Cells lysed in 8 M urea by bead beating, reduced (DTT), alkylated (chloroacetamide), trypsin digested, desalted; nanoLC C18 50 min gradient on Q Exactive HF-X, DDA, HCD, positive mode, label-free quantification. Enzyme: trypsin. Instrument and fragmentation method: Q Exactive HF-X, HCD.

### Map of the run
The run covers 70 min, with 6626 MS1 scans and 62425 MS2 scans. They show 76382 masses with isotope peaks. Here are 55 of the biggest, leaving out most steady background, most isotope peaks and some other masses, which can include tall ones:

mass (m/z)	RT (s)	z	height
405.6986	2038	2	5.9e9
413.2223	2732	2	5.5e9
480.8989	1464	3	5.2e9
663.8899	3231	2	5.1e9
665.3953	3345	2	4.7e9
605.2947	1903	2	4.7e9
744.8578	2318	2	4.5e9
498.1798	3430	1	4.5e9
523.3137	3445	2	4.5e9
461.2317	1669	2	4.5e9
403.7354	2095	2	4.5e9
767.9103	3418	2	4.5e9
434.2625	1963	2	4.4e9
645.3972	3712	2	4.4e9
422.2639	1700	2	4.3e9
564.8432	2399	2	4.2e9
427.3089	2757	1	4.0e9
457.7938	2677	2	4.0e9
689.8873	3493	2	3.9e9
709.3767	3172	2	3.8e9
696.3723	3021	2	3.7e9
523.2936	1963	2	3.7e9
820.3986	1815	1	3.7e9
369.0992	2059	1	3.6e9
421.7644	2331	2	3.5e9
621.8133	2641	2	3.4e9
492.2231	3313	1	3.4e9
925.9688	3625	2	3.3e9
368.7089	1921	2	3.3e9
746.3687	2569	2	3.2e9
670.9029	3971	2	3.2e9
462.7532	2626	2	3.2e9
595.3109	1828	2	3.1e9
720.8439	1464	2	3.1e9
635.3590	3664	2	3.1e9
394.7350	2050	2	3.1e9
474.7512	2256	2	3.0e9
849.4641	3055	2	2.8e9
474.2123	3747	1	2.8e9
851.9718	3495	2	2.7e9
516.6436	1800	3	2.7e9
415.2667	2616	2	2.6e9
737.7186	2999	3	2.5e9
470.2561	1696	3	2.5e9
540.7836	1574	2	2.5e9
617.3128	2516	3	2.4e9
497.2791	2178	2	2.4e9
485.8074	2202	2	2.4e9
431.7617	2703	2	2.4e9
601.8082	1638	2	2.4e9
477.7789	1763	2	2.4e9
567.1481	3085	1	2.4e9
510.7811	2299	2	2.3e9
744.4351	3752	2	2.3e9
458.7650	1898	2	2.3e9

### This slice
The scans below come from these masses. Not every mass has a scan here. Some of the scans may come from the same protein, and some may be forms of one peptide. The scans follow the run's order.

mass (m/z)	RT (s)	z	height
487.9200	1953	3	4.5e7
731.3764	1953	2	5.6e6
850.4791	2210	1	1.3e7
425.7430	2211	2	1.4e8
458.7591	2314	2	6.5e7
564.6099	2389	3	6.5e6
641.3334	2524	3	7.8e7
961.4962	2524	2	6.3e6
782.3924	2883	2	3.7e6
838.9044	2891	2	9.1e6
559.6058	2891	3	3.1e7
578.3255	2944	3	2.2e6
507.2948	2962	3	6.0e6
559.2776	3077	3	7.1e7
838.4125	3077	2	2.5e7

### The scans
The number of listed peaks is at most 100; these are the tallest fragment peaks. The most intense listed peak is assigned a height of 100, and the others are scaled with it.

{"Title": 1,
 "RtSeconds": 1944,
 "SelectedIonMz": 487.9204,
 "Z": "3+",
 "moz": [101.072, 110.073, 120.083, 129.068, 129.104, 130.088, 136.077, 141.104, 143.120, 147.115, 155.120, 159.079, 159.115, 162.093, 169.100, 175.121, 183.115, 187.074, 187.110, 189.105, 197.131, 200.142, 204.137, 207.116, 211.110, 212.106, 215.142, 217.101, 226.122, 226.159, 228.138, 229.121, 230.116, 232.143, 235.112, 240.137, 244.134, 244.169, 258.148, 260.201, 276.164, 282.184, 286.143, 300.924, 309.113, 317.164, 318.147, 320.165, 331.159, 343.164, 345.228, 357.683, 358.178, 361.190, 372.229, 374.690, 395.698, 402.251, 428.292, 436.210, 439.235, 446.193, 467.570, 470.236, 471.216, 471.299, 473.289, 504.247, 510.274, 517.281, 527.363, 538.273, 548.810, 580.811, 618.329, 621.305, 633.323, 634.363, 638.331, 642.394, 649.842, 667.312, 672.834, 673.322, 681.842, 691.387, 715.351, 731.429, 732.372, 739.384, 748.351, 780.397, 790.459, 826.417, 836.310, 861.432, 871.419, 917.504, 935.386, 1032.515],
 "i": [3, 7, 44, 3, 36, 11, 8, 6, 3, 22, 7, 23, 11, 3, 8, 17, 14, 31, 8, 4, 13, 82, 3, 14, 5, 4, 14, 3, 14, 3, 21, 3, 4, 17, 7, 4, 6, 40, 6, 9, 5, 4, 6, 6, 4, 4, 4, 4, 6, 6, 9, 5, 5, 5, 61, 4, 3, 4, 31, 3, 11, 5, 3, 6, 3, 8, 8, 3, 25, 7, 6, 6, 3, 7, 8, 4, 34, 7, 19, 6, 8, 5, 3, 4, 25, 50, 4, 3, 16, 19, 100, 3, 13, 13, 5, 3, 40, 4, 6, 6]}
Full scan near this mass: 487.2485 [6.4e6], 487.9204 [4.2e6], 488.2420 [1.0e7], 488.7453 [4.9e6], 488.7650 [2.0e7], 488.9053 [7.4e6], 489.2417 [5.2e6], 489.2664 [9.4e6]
Peak identities: 147.12: y1, 260.20: y2, 428.29: y4, 527.36: y5, 642.39: y6, 1032.52: y10, 580.81: y11^2+, 638.33: y12^2+, 681.84: y13^2+, 187.11: b2, 673.32: b7, 935.39: b9, 129.10: y1-18, 130.09: y1-17, 548.81: y11-64^2+, 649.84: y13-64^2+, 672.83: y13-18^2+, 169.10: b2-18, 159.12: a2
Candidate: VSDKDGAM[+15.9949]DVPAIK
Estimated probability: 90%
Likely interfering peptide: NLDC[+57.0215]QLGR (2+), giving 175.12: y1, 228.14: b2, 232.14: y2, 343.16: b3, 345.23: y3, 473.29: y4, 633.32: y5, 748.35: y6, 861.43: y7

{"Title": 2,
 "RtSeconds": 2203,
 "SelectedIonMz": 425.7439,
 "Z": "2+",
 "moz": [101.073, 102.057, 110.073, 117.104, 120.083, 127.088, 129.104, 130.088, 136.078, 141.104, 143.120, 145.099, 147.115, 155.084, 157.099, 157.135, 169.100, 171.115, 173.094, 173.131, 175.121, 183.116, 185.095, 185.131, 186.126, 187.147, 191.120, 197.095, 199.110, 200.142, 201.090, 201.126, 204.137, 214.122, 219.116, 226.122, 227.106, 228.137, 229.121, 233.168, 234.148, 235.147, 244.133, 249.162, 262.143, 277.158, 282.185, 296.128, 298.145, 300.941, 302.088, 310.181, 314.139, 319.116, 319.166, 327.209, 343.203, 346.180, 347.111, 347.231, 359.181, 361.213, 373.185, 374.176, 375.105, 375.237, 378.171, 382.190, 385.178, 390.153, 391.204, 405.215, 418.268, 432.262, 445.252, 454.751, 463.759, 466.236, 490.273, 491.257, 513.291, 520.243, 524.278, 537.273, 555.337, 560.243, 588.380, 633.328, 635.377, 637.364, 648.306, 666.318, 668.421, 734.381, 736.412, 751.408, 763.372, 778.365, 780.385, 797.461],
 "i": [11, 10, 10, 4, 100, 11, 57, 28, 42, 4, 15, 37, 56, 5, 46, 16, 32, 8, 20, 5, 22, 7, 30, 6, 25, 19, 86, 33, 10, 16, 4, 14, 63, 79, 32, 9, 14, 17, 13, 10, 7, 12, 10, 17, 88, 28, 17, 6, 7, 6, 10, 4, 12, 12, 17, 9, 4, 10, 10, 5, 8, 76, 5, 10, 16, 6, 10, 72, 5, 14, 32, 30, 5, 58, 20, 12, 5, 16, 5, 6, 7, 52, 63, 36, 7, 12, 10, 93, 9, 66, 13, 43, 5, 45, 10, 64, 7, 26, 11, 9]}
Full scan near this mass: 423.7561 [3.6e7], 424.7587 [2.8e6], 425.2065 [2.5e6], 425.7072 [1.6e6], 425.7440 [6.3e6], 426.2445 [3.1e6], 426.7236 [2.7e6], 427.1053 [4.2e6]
Peak identities: 147.12: y1, 262.14: y2, 361.21: y3, 524.28: y4, 637.36: y5, 751.41: y6, 214.12: b2, 327.21: b3, 490.27: b4, 129.10: y1-18, 130.09: y1-17, 244.13: y2-18, 343.20: y3-18, 734.38: y6-17, 197.10: b2-17, 310.18: b3-17, 186.13: a2, 378.17: internal YVD, 391.20: internal NLY, 491.26: internal LYVD, 136.08: imm Y
Candidate: VNLYVDK
Estimated probability: 99%

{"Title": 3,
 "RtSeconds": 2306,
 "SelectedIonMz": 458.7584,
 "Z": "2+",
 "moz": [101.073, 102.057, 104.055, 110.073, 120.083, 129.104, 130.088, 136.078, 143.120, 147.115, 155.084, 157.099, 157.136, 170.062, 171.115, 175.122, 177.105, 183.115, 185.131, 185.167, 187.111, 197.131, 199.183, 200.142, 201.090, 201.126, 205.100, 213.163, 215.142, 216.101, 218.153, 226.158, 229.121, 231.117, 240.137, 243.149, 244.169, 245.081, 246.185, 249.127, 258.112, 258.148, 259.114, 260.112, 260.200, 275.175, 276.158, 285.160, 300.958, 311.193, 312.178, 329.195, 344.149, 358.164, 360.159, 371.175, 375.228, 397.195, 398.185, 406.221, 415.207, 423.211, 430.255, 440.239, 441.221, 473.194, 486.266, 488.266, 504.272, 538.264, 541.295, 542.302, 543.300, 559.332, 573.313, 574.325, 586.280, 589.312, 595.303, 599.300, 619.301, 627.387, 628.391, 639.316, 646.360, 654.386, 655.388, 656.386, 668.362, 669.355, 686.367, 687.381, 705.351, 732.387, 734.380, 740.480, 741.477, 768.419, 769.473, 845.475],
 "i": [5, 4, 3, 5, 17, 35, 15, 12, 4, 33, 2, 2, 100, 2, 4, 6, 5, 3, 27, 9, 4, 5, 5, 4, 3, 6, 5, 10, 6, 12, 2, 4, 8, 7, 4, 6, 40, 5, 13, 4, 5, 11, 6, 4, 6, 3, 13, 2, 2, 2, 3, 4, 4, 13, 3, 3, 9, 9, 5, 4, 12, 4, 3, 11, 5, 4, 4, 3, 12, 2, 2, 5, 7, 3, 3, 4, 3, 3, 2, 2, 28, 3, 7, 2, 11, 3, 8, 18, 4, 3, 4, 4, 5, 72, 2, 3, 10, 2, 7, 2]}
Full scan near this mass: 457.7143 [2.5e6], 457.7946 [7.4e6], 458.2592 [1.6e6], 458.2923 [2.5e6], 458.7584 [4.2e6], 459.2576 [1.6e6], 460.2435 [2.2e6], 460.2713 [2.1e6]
Peak identities: 147.12: y1, 276.16: y2, 375.23: y3, 504.27: y4, 619.30: y5, 732.39: y6, 845.48: y7, 185.13: b2, 129.10: y1-18, 130.09: y1-17, 258.15: y2-18, 486.27: y4-18, 157.14: a2, 344.15: internal DEV, 358.16: internal IDE, 473.19: internal DEVE, 102.06: imm E
Candidate: AIIDEVEK
Estimated probability: 98%

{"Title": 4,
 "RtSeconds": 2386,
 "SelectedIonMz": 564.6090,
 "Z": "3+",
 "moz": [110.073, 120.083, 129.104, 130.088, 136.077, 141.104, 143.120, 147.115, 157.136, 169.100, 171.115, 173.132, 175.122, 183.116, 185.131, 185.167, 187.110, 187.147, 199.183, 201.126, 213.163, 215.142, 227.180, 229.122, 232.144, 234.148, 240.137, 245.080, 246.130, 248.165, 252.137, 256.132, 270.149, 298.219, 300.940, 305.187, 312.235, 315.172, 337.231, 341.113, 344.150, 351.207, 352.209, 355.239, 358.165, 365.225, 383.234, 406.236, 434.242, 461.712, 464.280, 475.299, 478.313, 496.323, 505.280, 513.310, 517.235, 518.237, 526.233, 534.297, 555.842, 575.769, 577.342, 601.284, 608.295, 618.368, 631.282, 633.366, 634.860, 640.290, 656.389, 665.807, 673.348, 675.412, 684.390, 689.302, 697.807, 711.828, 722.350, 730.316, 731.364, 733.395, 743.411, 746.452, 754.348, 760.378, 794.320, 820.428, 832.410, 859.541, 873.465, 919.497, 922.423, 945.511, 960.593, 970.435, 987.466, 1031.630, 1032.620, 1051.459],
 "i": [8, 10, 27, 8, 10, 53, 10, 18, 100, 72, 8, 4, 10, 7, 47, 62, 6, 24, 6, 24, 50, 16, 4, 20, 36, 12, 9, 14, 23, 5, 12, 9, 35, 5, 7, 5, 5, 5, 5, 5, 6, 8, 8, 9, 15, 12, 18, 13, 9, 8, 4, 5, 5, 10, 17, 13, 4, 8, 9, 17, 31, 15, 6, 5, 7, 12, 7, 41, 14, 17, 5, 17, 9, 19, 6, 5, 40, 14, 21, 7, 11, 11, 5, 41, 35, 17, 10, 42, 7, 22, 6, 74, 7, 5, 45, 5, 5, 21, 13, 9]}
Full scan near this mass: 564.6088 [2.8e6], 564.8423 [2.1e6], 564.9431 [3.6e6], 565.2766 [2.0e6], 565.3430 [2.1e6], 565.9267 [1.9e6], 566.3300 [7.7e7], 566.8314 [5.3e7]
Compared with scan 3, this peptide measures about 775.30 Da heavier. Recurring here: scan 3's b2. Shifted by that mass: scan 3's y1 to 922.42 (y8 here), y2 to 1051.46 (y9 here).
Peak identities: 175.12: y1, 232.14: y2, 518.24: y5, 794.32: y7, 922.42: y8, 461.71: y8^2+, 1051.46: y9, 526.23: y9^2+, 575.77: y10^2+, 640.29: y11^2+, 697.81: y12^2+, 754.35: y13^2+, 185.13: b2, 298.22: b3, 730.32: y7-64, 987.47: y9-64, 608.30: y11-64^2+, 631.28: y11-18^2+, 665.81: y12-64^2+, 722.35: y13-64^2+, 157.14: a2, 344.15: internal DEV, 358.17: internal IDE
Candidate: AIIDEVEKEM[+15.9949]NGDGR
Estimated probability: 99%

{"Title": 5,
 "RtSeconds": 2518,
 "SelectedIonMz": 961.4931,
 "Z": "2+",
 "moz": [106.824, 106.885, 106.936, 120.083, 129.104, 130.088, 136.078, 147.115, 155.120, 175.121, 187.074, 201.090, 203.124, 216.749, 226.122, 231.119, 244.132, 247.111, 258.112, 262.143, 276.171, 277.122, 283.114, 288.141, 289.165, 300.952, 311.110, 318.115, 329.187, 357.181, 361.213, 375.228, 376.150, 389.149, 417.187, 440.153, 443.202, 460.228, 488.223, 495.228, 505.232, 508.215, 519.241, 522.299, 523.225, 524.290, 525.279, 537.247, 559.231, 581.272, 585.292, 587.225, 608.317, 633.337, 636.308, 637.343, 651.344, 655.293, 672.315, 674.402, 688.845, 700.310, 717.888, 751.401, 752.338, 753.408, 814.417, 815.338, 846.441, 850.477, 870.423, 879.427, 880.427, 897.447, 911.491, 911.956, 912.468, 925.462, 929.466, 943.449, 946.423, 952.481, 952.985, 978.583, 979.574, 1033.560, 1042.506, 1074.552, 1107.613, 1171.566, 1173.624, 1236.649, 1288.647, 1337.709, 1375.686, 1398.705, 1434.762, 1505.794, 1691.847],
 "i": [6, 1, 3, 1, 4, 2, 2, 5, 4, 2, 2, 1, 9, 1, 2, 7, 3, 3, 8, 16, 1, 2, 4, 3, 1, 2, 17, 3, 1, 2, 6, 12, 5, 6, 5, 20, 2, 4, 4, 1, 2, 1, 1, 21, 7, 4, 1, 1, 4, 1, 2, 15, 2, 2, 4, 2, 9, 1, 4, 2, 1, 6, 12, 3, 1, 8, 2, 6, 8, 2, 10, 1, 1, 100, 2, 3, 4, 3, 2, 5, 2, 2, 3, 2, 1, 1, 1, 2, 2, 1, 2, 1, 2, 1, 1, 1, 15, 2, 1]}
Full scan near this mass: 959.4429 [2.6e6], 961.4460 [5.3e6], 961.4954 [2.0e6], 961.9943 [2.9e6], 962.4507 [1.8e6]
Compared with scan 2, this peptide measures about 1071.50 Da heavier. Shared peaks include that scan's y1, y2, y3 and y6. Shifted by that mass: scan 2's b3 to 1398.71 (b13 here).
Peak identities: 147.12: y1, 262.14: y2, 361.21: y3, 751.40: y6, 850.48: y7, 978.58: y8, 1107.61: y9, 1236.65: y10, 1337.71: y11, 1434.76: y12, 717.89: y12^2+, 1505.79: y13, 753.41: y13^2+, 1691.85: y15, 846.44: y15^2+, 911.96: y16^2+, 231.12: b2, 288.14: b3, 417.19: b4, 488.22: b5, 1171.57: b11, 1398.71: b13, 129.10: y1-18, 130.09: y1-17, 244.13: y2-18, 879.43: b16-18^2+, 203.12: a2, 460.23: a5, 952.48: precursor-18^2+, 952.99: precursor-17^2+, 258.11: internal GEA, 318.12: internal MGE, 585.29: internal PTEEK, 136.08: imm Y
Candidate: VMGEAPTEEKVNLYVDK
Estimated probability: 99%

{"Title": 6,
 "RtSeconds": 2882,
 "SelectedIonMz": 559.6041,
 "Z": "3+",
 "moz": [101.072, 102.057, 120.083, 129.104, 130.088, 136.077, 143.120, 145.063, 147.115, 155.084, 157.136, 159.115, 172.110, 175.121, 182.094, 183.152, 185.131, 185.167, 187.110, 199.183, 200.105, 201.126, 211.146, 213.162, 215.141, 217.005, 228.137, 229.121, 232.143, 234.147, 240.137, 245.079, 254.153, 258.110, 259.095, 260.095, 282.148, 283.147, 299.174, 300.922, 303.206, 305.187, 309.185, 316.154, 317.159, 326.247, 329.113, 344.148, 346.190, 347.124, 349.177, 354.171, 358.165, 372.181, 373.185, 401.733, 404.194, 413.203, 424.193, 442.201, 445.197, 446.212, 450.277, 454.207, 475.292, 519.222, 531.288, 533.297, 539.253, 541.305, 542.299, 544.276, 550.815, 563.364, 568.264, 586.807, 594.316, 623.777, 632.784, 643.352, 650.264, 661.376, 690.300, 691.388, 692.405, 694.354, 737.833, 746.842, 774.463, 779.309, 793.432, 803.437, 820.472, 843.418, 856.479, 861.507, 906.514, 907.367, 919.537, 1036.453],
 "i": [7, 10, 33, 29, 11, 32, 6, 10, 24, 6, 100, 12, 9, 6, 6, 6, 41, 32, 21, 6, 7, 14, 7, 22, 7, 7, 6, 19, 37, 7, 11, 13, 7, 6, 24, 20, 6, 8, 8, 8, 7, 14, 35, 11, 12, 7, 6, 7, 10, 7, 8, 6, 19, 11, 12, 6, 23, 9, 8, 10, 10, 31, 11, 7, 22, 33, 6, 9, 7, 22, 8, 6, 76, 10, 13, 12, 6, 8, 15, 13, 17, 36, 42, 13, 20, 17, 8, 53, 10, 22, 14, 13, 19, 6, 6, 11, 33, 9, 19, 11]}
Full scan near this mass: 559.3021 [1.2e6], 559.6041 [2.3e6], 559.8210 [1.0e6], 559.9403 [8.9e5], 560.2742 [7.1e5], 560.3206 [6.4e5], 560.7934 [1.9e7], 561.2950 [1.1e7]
Against scan 4, the neutral mass is about 15.01 Da lighter. Recurring here: that scan's b2, y1 and y2. Moved by the same mass, divided by the ion's charge: that scan's y7 to 779.31, y8^2+ to 454.21, y9 to 1036.45, y10^2+ to 568.26, y11^2+ to 632.78.
Peak identities: 175.12: y1, 232.14: y2, 404.19: y4, 519.22: y5, 650.26: y6, 779.31: y7, 454.21: y8^2+, 1036.45: y9, 568.26: y10^2+, 632.78: y11^2+, 690.30: y12^2+, 746.84: y13^2+, 185.13: b2, 445.20: y8-18^2+, 623.78: y11-18^2+, 737.83: y13-18^2+, 157.14: a2, 344.15: internal DEV, 358.17: internal IDE, 102.06: imm E
Candidate: AIIDEVEKEMN[+0.9840]GDGR
Estimated probability: 99%

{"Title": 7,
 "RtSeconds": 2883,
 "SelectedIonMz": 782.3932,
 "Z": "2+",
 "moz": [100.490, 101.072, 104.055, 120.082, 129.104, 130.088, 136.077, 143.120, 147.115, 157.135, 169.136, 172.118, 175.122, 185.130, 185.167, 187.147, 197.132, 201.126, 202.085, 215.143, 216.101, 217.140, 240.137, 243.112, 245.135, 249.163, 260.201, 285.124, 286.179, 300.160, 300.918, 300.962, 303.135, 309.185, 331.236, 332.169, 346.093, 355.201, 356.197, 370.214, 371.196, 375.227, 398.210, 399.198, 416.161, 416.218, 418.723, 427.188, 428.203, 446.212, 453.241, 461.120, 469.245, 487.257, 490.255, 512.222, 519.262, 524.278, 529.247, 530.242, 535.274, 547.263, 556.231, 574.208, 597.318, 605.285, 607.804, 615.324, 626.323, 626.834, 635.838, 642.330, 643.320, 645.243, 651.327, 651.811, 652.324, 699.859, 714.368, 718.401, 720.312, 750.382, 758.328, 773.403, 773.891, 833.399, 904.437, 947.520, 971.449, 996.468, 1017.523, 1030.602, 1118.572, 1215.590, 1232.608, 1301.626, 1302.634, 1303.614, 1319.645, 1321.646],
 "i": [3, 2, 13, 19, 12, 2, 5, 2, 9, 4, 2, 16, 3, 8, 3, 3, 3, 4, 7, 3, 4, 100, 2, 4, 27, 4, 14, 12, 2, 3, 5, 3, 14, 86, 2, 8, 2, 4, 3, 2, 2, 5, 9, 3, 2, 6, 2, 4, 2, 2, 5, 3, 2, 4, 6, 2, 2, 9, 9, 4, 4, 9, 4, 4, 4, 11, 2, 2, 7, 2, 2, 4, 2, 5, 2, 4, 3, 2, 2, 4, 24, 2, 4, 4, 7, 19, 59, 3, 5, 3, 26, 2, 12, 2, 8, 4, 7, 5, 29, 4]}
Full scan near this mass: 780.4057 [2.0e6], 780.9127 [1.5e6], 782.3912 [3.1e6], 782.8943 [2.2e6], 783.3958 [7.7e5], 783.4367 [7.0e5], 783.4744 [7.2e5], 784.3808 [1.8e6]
Peak identities: 147.12: y1, 260.20: y2, 375.23: y3, 490.26: y4, 605.29: y5, 720.31: y6, 833.40: y7, 904.44: y8, 1017.52: y9, 1118.57: y10, 1232.61: y11, 1319.65: y12, 245.14: b2, 332.17: b3, 446.21: b4, 547.26: b5, 129.10: y1-18, 130.09: y1-17, 1215.59: y11-17, 607.80: y11-18^2+, 1301.63: y12-18, 1302.63: y12-17, 651.33: y12-18^2+, 651.81: y12-17^2+, 428.20: b4-18, 529.25: b5-18, 530.24: b5-17, 642.33: b6-18, 643.32: b6-17, 714.37: b7-17, 217.14: a2, 157.14: internal IA-28, 185.13: internal IA, 187.15: internal TI-28, 197.13: internal TI-18, 201.13: internal IS, 202.09: internal SN, 215.14: internal TI, 216.10: internal NT, 285.12: internal SNT-18, 286.18: internal TIA, 300.16: internal AID, 303.14: internal SNT, 346.09: internal DDD, 416.22: internal ISNT, 461.12: internal DDDD, 104.06: imm M
Candidate: MISNTIAIDDDDLK
Estimated probability: 99%

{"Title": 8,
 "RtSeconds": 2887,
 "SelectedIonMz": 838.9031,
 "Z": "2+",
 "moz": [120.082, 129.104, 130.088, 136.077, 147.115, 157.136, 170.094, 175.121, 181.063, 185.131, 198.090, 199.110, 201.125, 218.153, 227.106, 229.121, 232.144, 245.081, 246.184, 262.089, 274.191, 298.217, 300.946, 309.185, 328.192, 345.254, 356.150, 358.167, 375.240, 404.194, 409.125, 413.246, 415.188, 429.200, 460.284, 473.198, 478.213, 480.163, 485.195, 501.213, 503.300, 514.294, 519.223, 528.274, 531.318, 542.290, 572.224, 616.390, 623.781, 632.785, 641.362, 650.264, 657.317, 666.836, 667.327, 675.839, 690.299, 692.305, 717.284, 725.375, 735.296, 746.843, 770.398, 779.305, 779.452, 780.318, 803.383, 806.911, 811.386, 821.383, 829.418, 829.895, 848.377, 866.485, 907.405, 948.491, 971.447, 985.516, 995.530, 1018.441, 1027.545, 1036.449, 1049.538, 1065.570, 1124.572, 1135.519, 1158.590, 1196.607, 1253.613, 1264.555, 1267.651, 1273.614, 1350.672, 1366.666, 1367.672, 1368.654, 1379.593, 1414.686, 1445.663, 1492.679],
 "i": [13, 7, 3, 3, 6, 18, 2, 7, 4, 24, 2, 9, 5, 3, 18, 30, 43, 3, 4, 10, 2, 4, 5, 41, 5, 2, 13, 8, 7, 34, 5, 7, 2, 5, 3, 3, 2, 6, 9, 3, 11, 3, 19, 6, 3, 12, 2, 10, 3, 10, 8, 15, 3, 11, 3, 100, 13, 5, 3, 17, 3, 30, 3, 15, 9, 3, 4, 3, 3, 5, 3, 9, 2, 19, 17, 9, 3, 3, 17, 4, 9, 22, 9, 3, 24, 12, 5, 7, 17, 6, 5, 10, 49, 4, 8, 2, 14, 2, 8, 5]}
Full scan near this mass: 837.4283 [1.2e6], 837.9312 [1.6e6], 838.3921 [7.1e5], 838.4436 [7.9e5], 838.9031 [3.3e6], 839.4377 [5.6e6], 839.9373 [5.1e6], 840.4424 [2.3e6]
Same neutral mass as scan 6, at another charge and at about the same time. The peaks in common include scan 6's y4, y5, y6, y7, y9, y11^2+, y12^2+ and y13^2+.
Peak identities: 175.12: y1, 232.14: y2, 404.19: y4, 519.22: y5, 650.26: y6, 779.31: y7, 907.41: y8, 1036.45: y9, 1135.52: y10, 1264.56: y11, 632.79: y11^2+, 1379.59: y12, 690.30: y12^2+, 1492.68: y13, 746.84: y13^2+, 803.38: y14^2+, 185.13: b2, 298.22: b3, 413.25: b4, 542.29: b5, 641.36: b6, 770.40: b7, 1027.55: b9, 1158.59: b10, 1273.61: b11, 1445.66: b13, 501.21: y5-18, 1018.44: y9-18, 623.78: y11-18^2+, 157.14: a2, 514.29: a5, 829.90: precursor-18^2+, 358.17: internal IDE, 473.20: internal DEVE
Candidate: AIIDEVEKEMN[+0.9840]GDGR
Estimated probability: 99%

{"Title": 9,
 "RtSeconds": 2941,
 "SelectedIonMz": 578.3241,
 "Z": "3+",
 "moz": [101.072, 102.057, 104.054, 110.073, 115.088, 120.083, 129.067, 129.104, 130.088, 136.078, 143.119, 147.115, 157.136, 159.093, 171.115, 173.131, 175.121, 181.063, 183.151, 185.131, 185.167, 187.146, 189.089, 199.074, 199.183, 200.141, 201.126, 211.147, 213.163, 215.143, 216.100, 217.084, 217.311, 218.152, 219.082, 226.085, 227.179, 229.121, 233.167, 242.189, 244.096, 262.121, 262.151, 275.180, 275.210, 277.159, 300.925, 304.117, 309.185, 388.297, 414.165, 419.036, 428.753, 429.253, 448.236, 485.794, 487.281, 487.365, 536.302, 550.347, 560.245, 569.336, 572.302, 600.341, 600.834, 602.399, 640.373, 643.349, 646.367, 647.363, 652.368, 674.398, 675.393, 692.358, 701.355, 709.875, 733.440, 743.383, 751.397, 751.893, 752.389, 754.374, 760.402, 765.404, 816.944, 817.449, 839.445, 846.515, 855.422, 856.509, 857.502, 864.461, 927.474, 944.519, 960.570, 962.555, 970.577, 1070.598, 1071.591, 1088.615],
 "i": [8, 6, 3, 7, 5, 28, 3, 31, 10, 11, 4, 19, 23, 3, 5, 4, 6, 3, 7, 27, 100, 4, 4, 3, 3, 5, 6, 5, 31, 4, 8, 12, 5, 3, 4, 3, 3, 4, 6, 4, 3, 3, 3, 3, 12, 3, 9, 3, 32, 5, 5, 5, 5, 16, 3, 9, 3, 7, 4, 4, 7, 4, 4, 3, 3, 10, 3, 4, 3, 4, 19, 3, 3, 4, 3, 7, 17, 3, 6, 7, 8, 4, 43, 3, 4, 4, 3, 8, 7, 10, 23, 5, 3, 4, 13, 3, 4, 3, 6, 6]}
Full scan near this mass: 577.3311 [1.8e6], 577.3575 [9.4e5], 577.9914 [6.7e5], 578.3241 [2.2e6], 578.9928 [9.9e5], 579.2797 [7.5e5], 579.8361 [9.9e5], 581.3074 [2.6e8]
Peak identities: 147.12: y1, 275.21: y2, 388.30: y3, 487.37: y4, 602.40: y5, 733.44: y6, 846.52: y7, 960.57: y8, 1088.62: y9, 652.37: y11^2+, 709.88: y12^2+, 760.40: y13^2+, 816.94: y14^2+, 213.16: b2, 129.10: y1-18, 130.09: y1-17, 1070.60: y9-18, 1071.59: y9-17, 536.30: y9-17^2+, 600.34: y10-17^2+, 643.35: y11-18^2+, 701.36: y12-17^2+, 751.40: y13-18^2+, 751.89: y13-17^2+, 754.37: b7-18, 185.17: a2, 572.30: precursor-17^3+, 187.15: internal IT-28, 189.09: internal TD-28, 199.07: internal TD-18, 215.14: internal IT, 216.10: internal SQ, 217.08: internal TD, 242.19: internal LK, 304.12: internal TDS, 101.07: imm Q, 104.05: imm M, 752.39: y13-17^2+ 13C, 817.45: y14^2+ 13C
Candidate: VITDSQQNLMDVLKK isolated at M+1
Estimated probability: 99%

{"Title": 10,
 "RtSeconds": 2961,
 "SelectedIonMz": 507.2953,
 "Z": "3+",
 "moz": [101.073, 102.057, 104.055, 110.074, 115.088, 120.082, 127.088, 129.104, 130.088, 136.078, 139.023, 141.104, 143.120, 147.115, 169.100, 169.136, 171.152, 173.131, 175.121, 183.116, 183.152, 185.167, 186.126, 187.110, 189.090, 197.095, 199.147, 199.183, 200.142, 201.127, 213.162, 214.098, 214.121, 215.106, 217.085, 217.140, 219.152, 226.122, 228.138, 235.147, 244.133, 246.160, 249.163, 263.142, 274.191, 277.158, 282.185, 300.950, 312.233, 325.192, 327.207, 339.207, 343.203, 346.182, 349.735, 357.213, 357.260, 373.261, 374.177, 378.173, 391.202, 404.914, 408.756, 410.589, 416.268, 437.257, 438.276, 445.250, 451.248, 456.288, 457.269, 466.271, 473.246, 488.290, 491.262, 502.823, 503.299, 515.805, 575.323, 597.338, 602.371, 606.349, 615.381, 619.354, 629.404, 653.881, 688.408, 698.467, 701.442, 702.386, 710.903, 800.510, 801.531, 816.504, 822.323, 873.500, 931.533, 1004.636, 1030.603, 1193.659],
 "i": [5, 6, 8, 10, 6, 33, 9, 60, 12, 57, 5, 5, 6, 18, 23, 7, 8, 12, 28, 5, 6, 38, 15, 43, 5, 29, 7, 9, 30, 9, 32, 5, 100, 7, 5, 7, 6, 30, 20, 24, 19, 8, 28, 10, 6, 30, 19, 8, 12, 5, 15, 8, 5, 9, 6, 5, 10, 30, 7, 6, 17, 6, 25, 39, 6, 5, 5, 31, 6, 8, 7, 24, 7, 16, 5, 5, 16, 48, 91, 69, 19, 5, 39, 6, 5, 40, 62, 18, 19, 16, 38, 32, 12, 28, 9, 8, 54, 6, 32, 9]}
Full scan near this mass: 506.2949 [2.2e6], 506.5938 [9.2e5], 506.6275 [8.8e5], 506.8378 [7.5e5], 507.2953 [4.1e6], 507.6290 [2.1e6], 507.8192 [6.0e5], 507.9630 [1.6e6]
Against scan 2, this peptide measures about 669.39 Da heavier. Shared peaks include that scan's b2 and b3. Shifted by that mass: that scan's y1 to 816.50 (y7 here), y2 to 931.53 (y8 here), y3 to 1030.60 (y9 here), y4 to 1193.66 (y10 here).
Peak identities: 175.12: y1, 274.19: y2, 373.26: y3, 488.29: y4, 575.32: y5, 688.41: y6, 816.50: y7, 408.76: y7^2+, 931.53: y8, 466.27: y8^2+, 1030.60: y9, 515.81: y9^2+, 1193.66: y10, 597.34: y10^2+, 653.88: y11^2+, 710.90: y12^2+, 214.12: b2, 327.21: b3, 457.27: y8-18^2+, 702.39: y12-17^2+, 197.10: b2-17, 473.25: b4-17, 186.13: a2, 171.15: internal VV-28, 173.13: internal IS-28, 183.12: internal IS-18, 187.11: internal VD-28, 199.15: internal VV, 200.14: internal NL-28, 201.13: internal IS, 215.11: internal VD, 228.14: internal NL, 235.15: internal YV-28, 244.13: internal DK, 249.16: internal LY-28, 263.14: internal YV, 277.16: internal LY, 343.20: internal VDK, 378.17: internal YVD, 391.20: internal NLY, 456.29: internal VDKI, 136.08: imm Y
Candidate: VNLYVDKISDVVR
Estimated probability: 99%

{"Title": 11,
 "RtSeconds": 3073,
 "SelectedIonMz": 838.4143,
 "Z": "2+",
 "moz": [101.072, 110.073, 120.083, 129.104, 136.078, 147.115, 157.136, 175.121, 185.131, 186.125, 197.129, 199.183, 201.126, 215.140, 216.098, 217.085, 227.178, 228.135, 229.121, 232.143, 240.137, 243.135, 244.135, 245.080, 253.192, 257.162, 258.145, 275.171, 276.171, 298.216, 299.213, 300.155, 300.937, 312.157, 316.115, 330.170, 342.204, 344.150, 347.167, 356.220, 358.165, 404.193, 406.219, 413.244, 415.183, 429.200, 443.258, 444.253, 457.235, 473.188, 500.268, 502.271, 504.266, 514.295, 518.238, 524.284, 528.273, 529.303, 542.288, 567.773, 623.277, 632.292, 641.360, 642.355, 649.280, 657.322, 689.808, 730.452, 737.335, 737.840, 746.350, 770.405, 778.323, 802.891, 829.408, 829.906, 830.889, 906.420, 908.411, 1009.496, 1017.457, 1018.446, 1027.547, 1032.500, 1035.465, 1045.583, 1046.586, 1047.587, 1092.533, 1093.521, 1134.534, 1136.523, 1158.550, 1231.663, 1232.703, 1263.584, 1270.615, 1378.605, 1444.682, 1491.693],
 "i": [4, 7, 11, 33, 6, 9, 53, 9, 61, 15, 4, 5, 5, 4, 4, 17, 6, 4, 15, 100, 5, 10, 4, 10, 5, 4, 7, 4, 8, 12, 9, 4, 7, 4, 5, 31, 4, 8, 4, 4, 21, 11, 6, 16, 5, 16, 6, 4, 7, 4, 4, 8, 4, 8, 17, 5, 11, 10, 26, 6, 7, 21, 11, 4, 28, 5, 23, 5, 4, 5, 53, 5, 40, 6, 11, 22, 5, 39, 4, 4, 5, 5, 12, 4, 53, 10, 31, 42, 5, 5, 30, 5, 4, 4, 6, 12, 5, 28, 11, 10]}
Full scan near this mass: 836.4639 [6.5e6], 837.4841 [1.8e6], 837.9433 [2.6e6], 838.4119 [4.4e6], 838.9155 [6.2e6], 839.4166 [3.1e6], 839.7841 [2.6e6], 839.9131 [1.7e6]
Compared with scan 6, this peptide measures about 0.98 Da lighter. The peaks in common include scan 6's b2, y1, y2 and y4. Moved by the same mass, divided by the ion's charge: scan 6's y5 to 518.24, y6 to 649.28, y7 to 778.32, y9 to 1035.47, y10^2+ to 567.77.
Peak identities: 175.12: y1, 232.14: y2, 404.19: y4, 518.24: y5, 649.28: y6, 778.32: y7, 906.42: y8, 1035.47: y9, 1134.53: y10, 567.77: y10^2+, 1263.58: y11, 632.29: y11^2+, 1378.61: y12, 689.81: y12^2+, 1491.69: y13, 746.35: y13^2+, 802.89: y14^2+, 185.13: b2, 298.22: b3, 413.24: b4, 542.29: b5, 641.36: b6, 770.41: b7, 1027.55: b9, 1444.68: b13, 1017.46: y9-18, 1018.45: y9-17, 737.84: y13-17^2+, 157.14: a2, 514.30: a5, 829.41: precursor-18^2+, 829.91: precursor-17^2+, 199.18: internal II-28, 201.13: internal ID-28, 217.09: internal DE-28, 227.18: internal II, 229.12: internal ID, 245.08: internal DE, 342.20: internal IID, 344.15: internal DEV, 358.17: internal IDE, 457.24: internal IDEV
Candidate: AIIDEVEKEMNGDGR
Estimated probability: 99%

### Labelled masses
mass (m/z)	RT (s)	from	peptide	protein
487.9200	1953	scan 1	VSDKDGAM[+15.9949]DVPAIK	glmM
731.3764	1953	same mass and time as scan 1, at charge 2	VSDKDGAM[+15.9949]DVPAIK	glmM
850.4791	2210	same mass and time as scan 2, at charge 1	VNLYVDK	glmM
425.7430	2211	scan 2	VNLYVDK	glmM
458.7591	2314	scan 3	AIIDEVEK	glmM
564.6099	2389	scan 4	AIIDEVEKEM[+15.9949]NGDGR	glmM
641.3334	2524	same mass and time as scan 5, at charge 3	VMGEAPTEEKVNLYVDK	glmM
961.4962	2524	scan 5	VMGEAPTEEKVNLYVDK	glmM
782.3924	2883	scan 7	MISNTIAIDDDDLK	PTS sugar transporter subunit IIB (A0AAW9K9T7)
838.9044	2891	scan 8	AIIDEVEKEMN[+0.9840]GDGR	glmM
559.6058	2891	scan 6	AIIDEVEKEMN[+0.9840]GDGR	glmM
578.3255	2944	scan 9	VITDSQQNLMDVLKK isolated at M+1	PTS sugar transporter subunit IIB (A0AAW9K9T7)
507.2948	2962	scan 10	VNLYVDKISDVVR	glmM
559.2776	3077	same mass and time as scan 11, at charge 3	AIIDEVEKEMNGDGR	glmM
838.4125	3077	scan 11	AIIDEVEKEMNGDGR	glmM

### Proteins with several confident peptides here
- Scans 1, 2, 3, 4, 5, 6, 8, 10 and 11: 6 peptides of Phosphoglucosamine mutase (glmM, A0AAW9JVI3). These scans cover residues 381-409 and 423-445 of its 452 residues.
- Scans 7 and 9: 2 peptides of PTS sugar transporter subunit IIB (RAK27_14610, A0AAW9K9T7). These scans cover residues 117-130 and 147-161 of its 164 residues.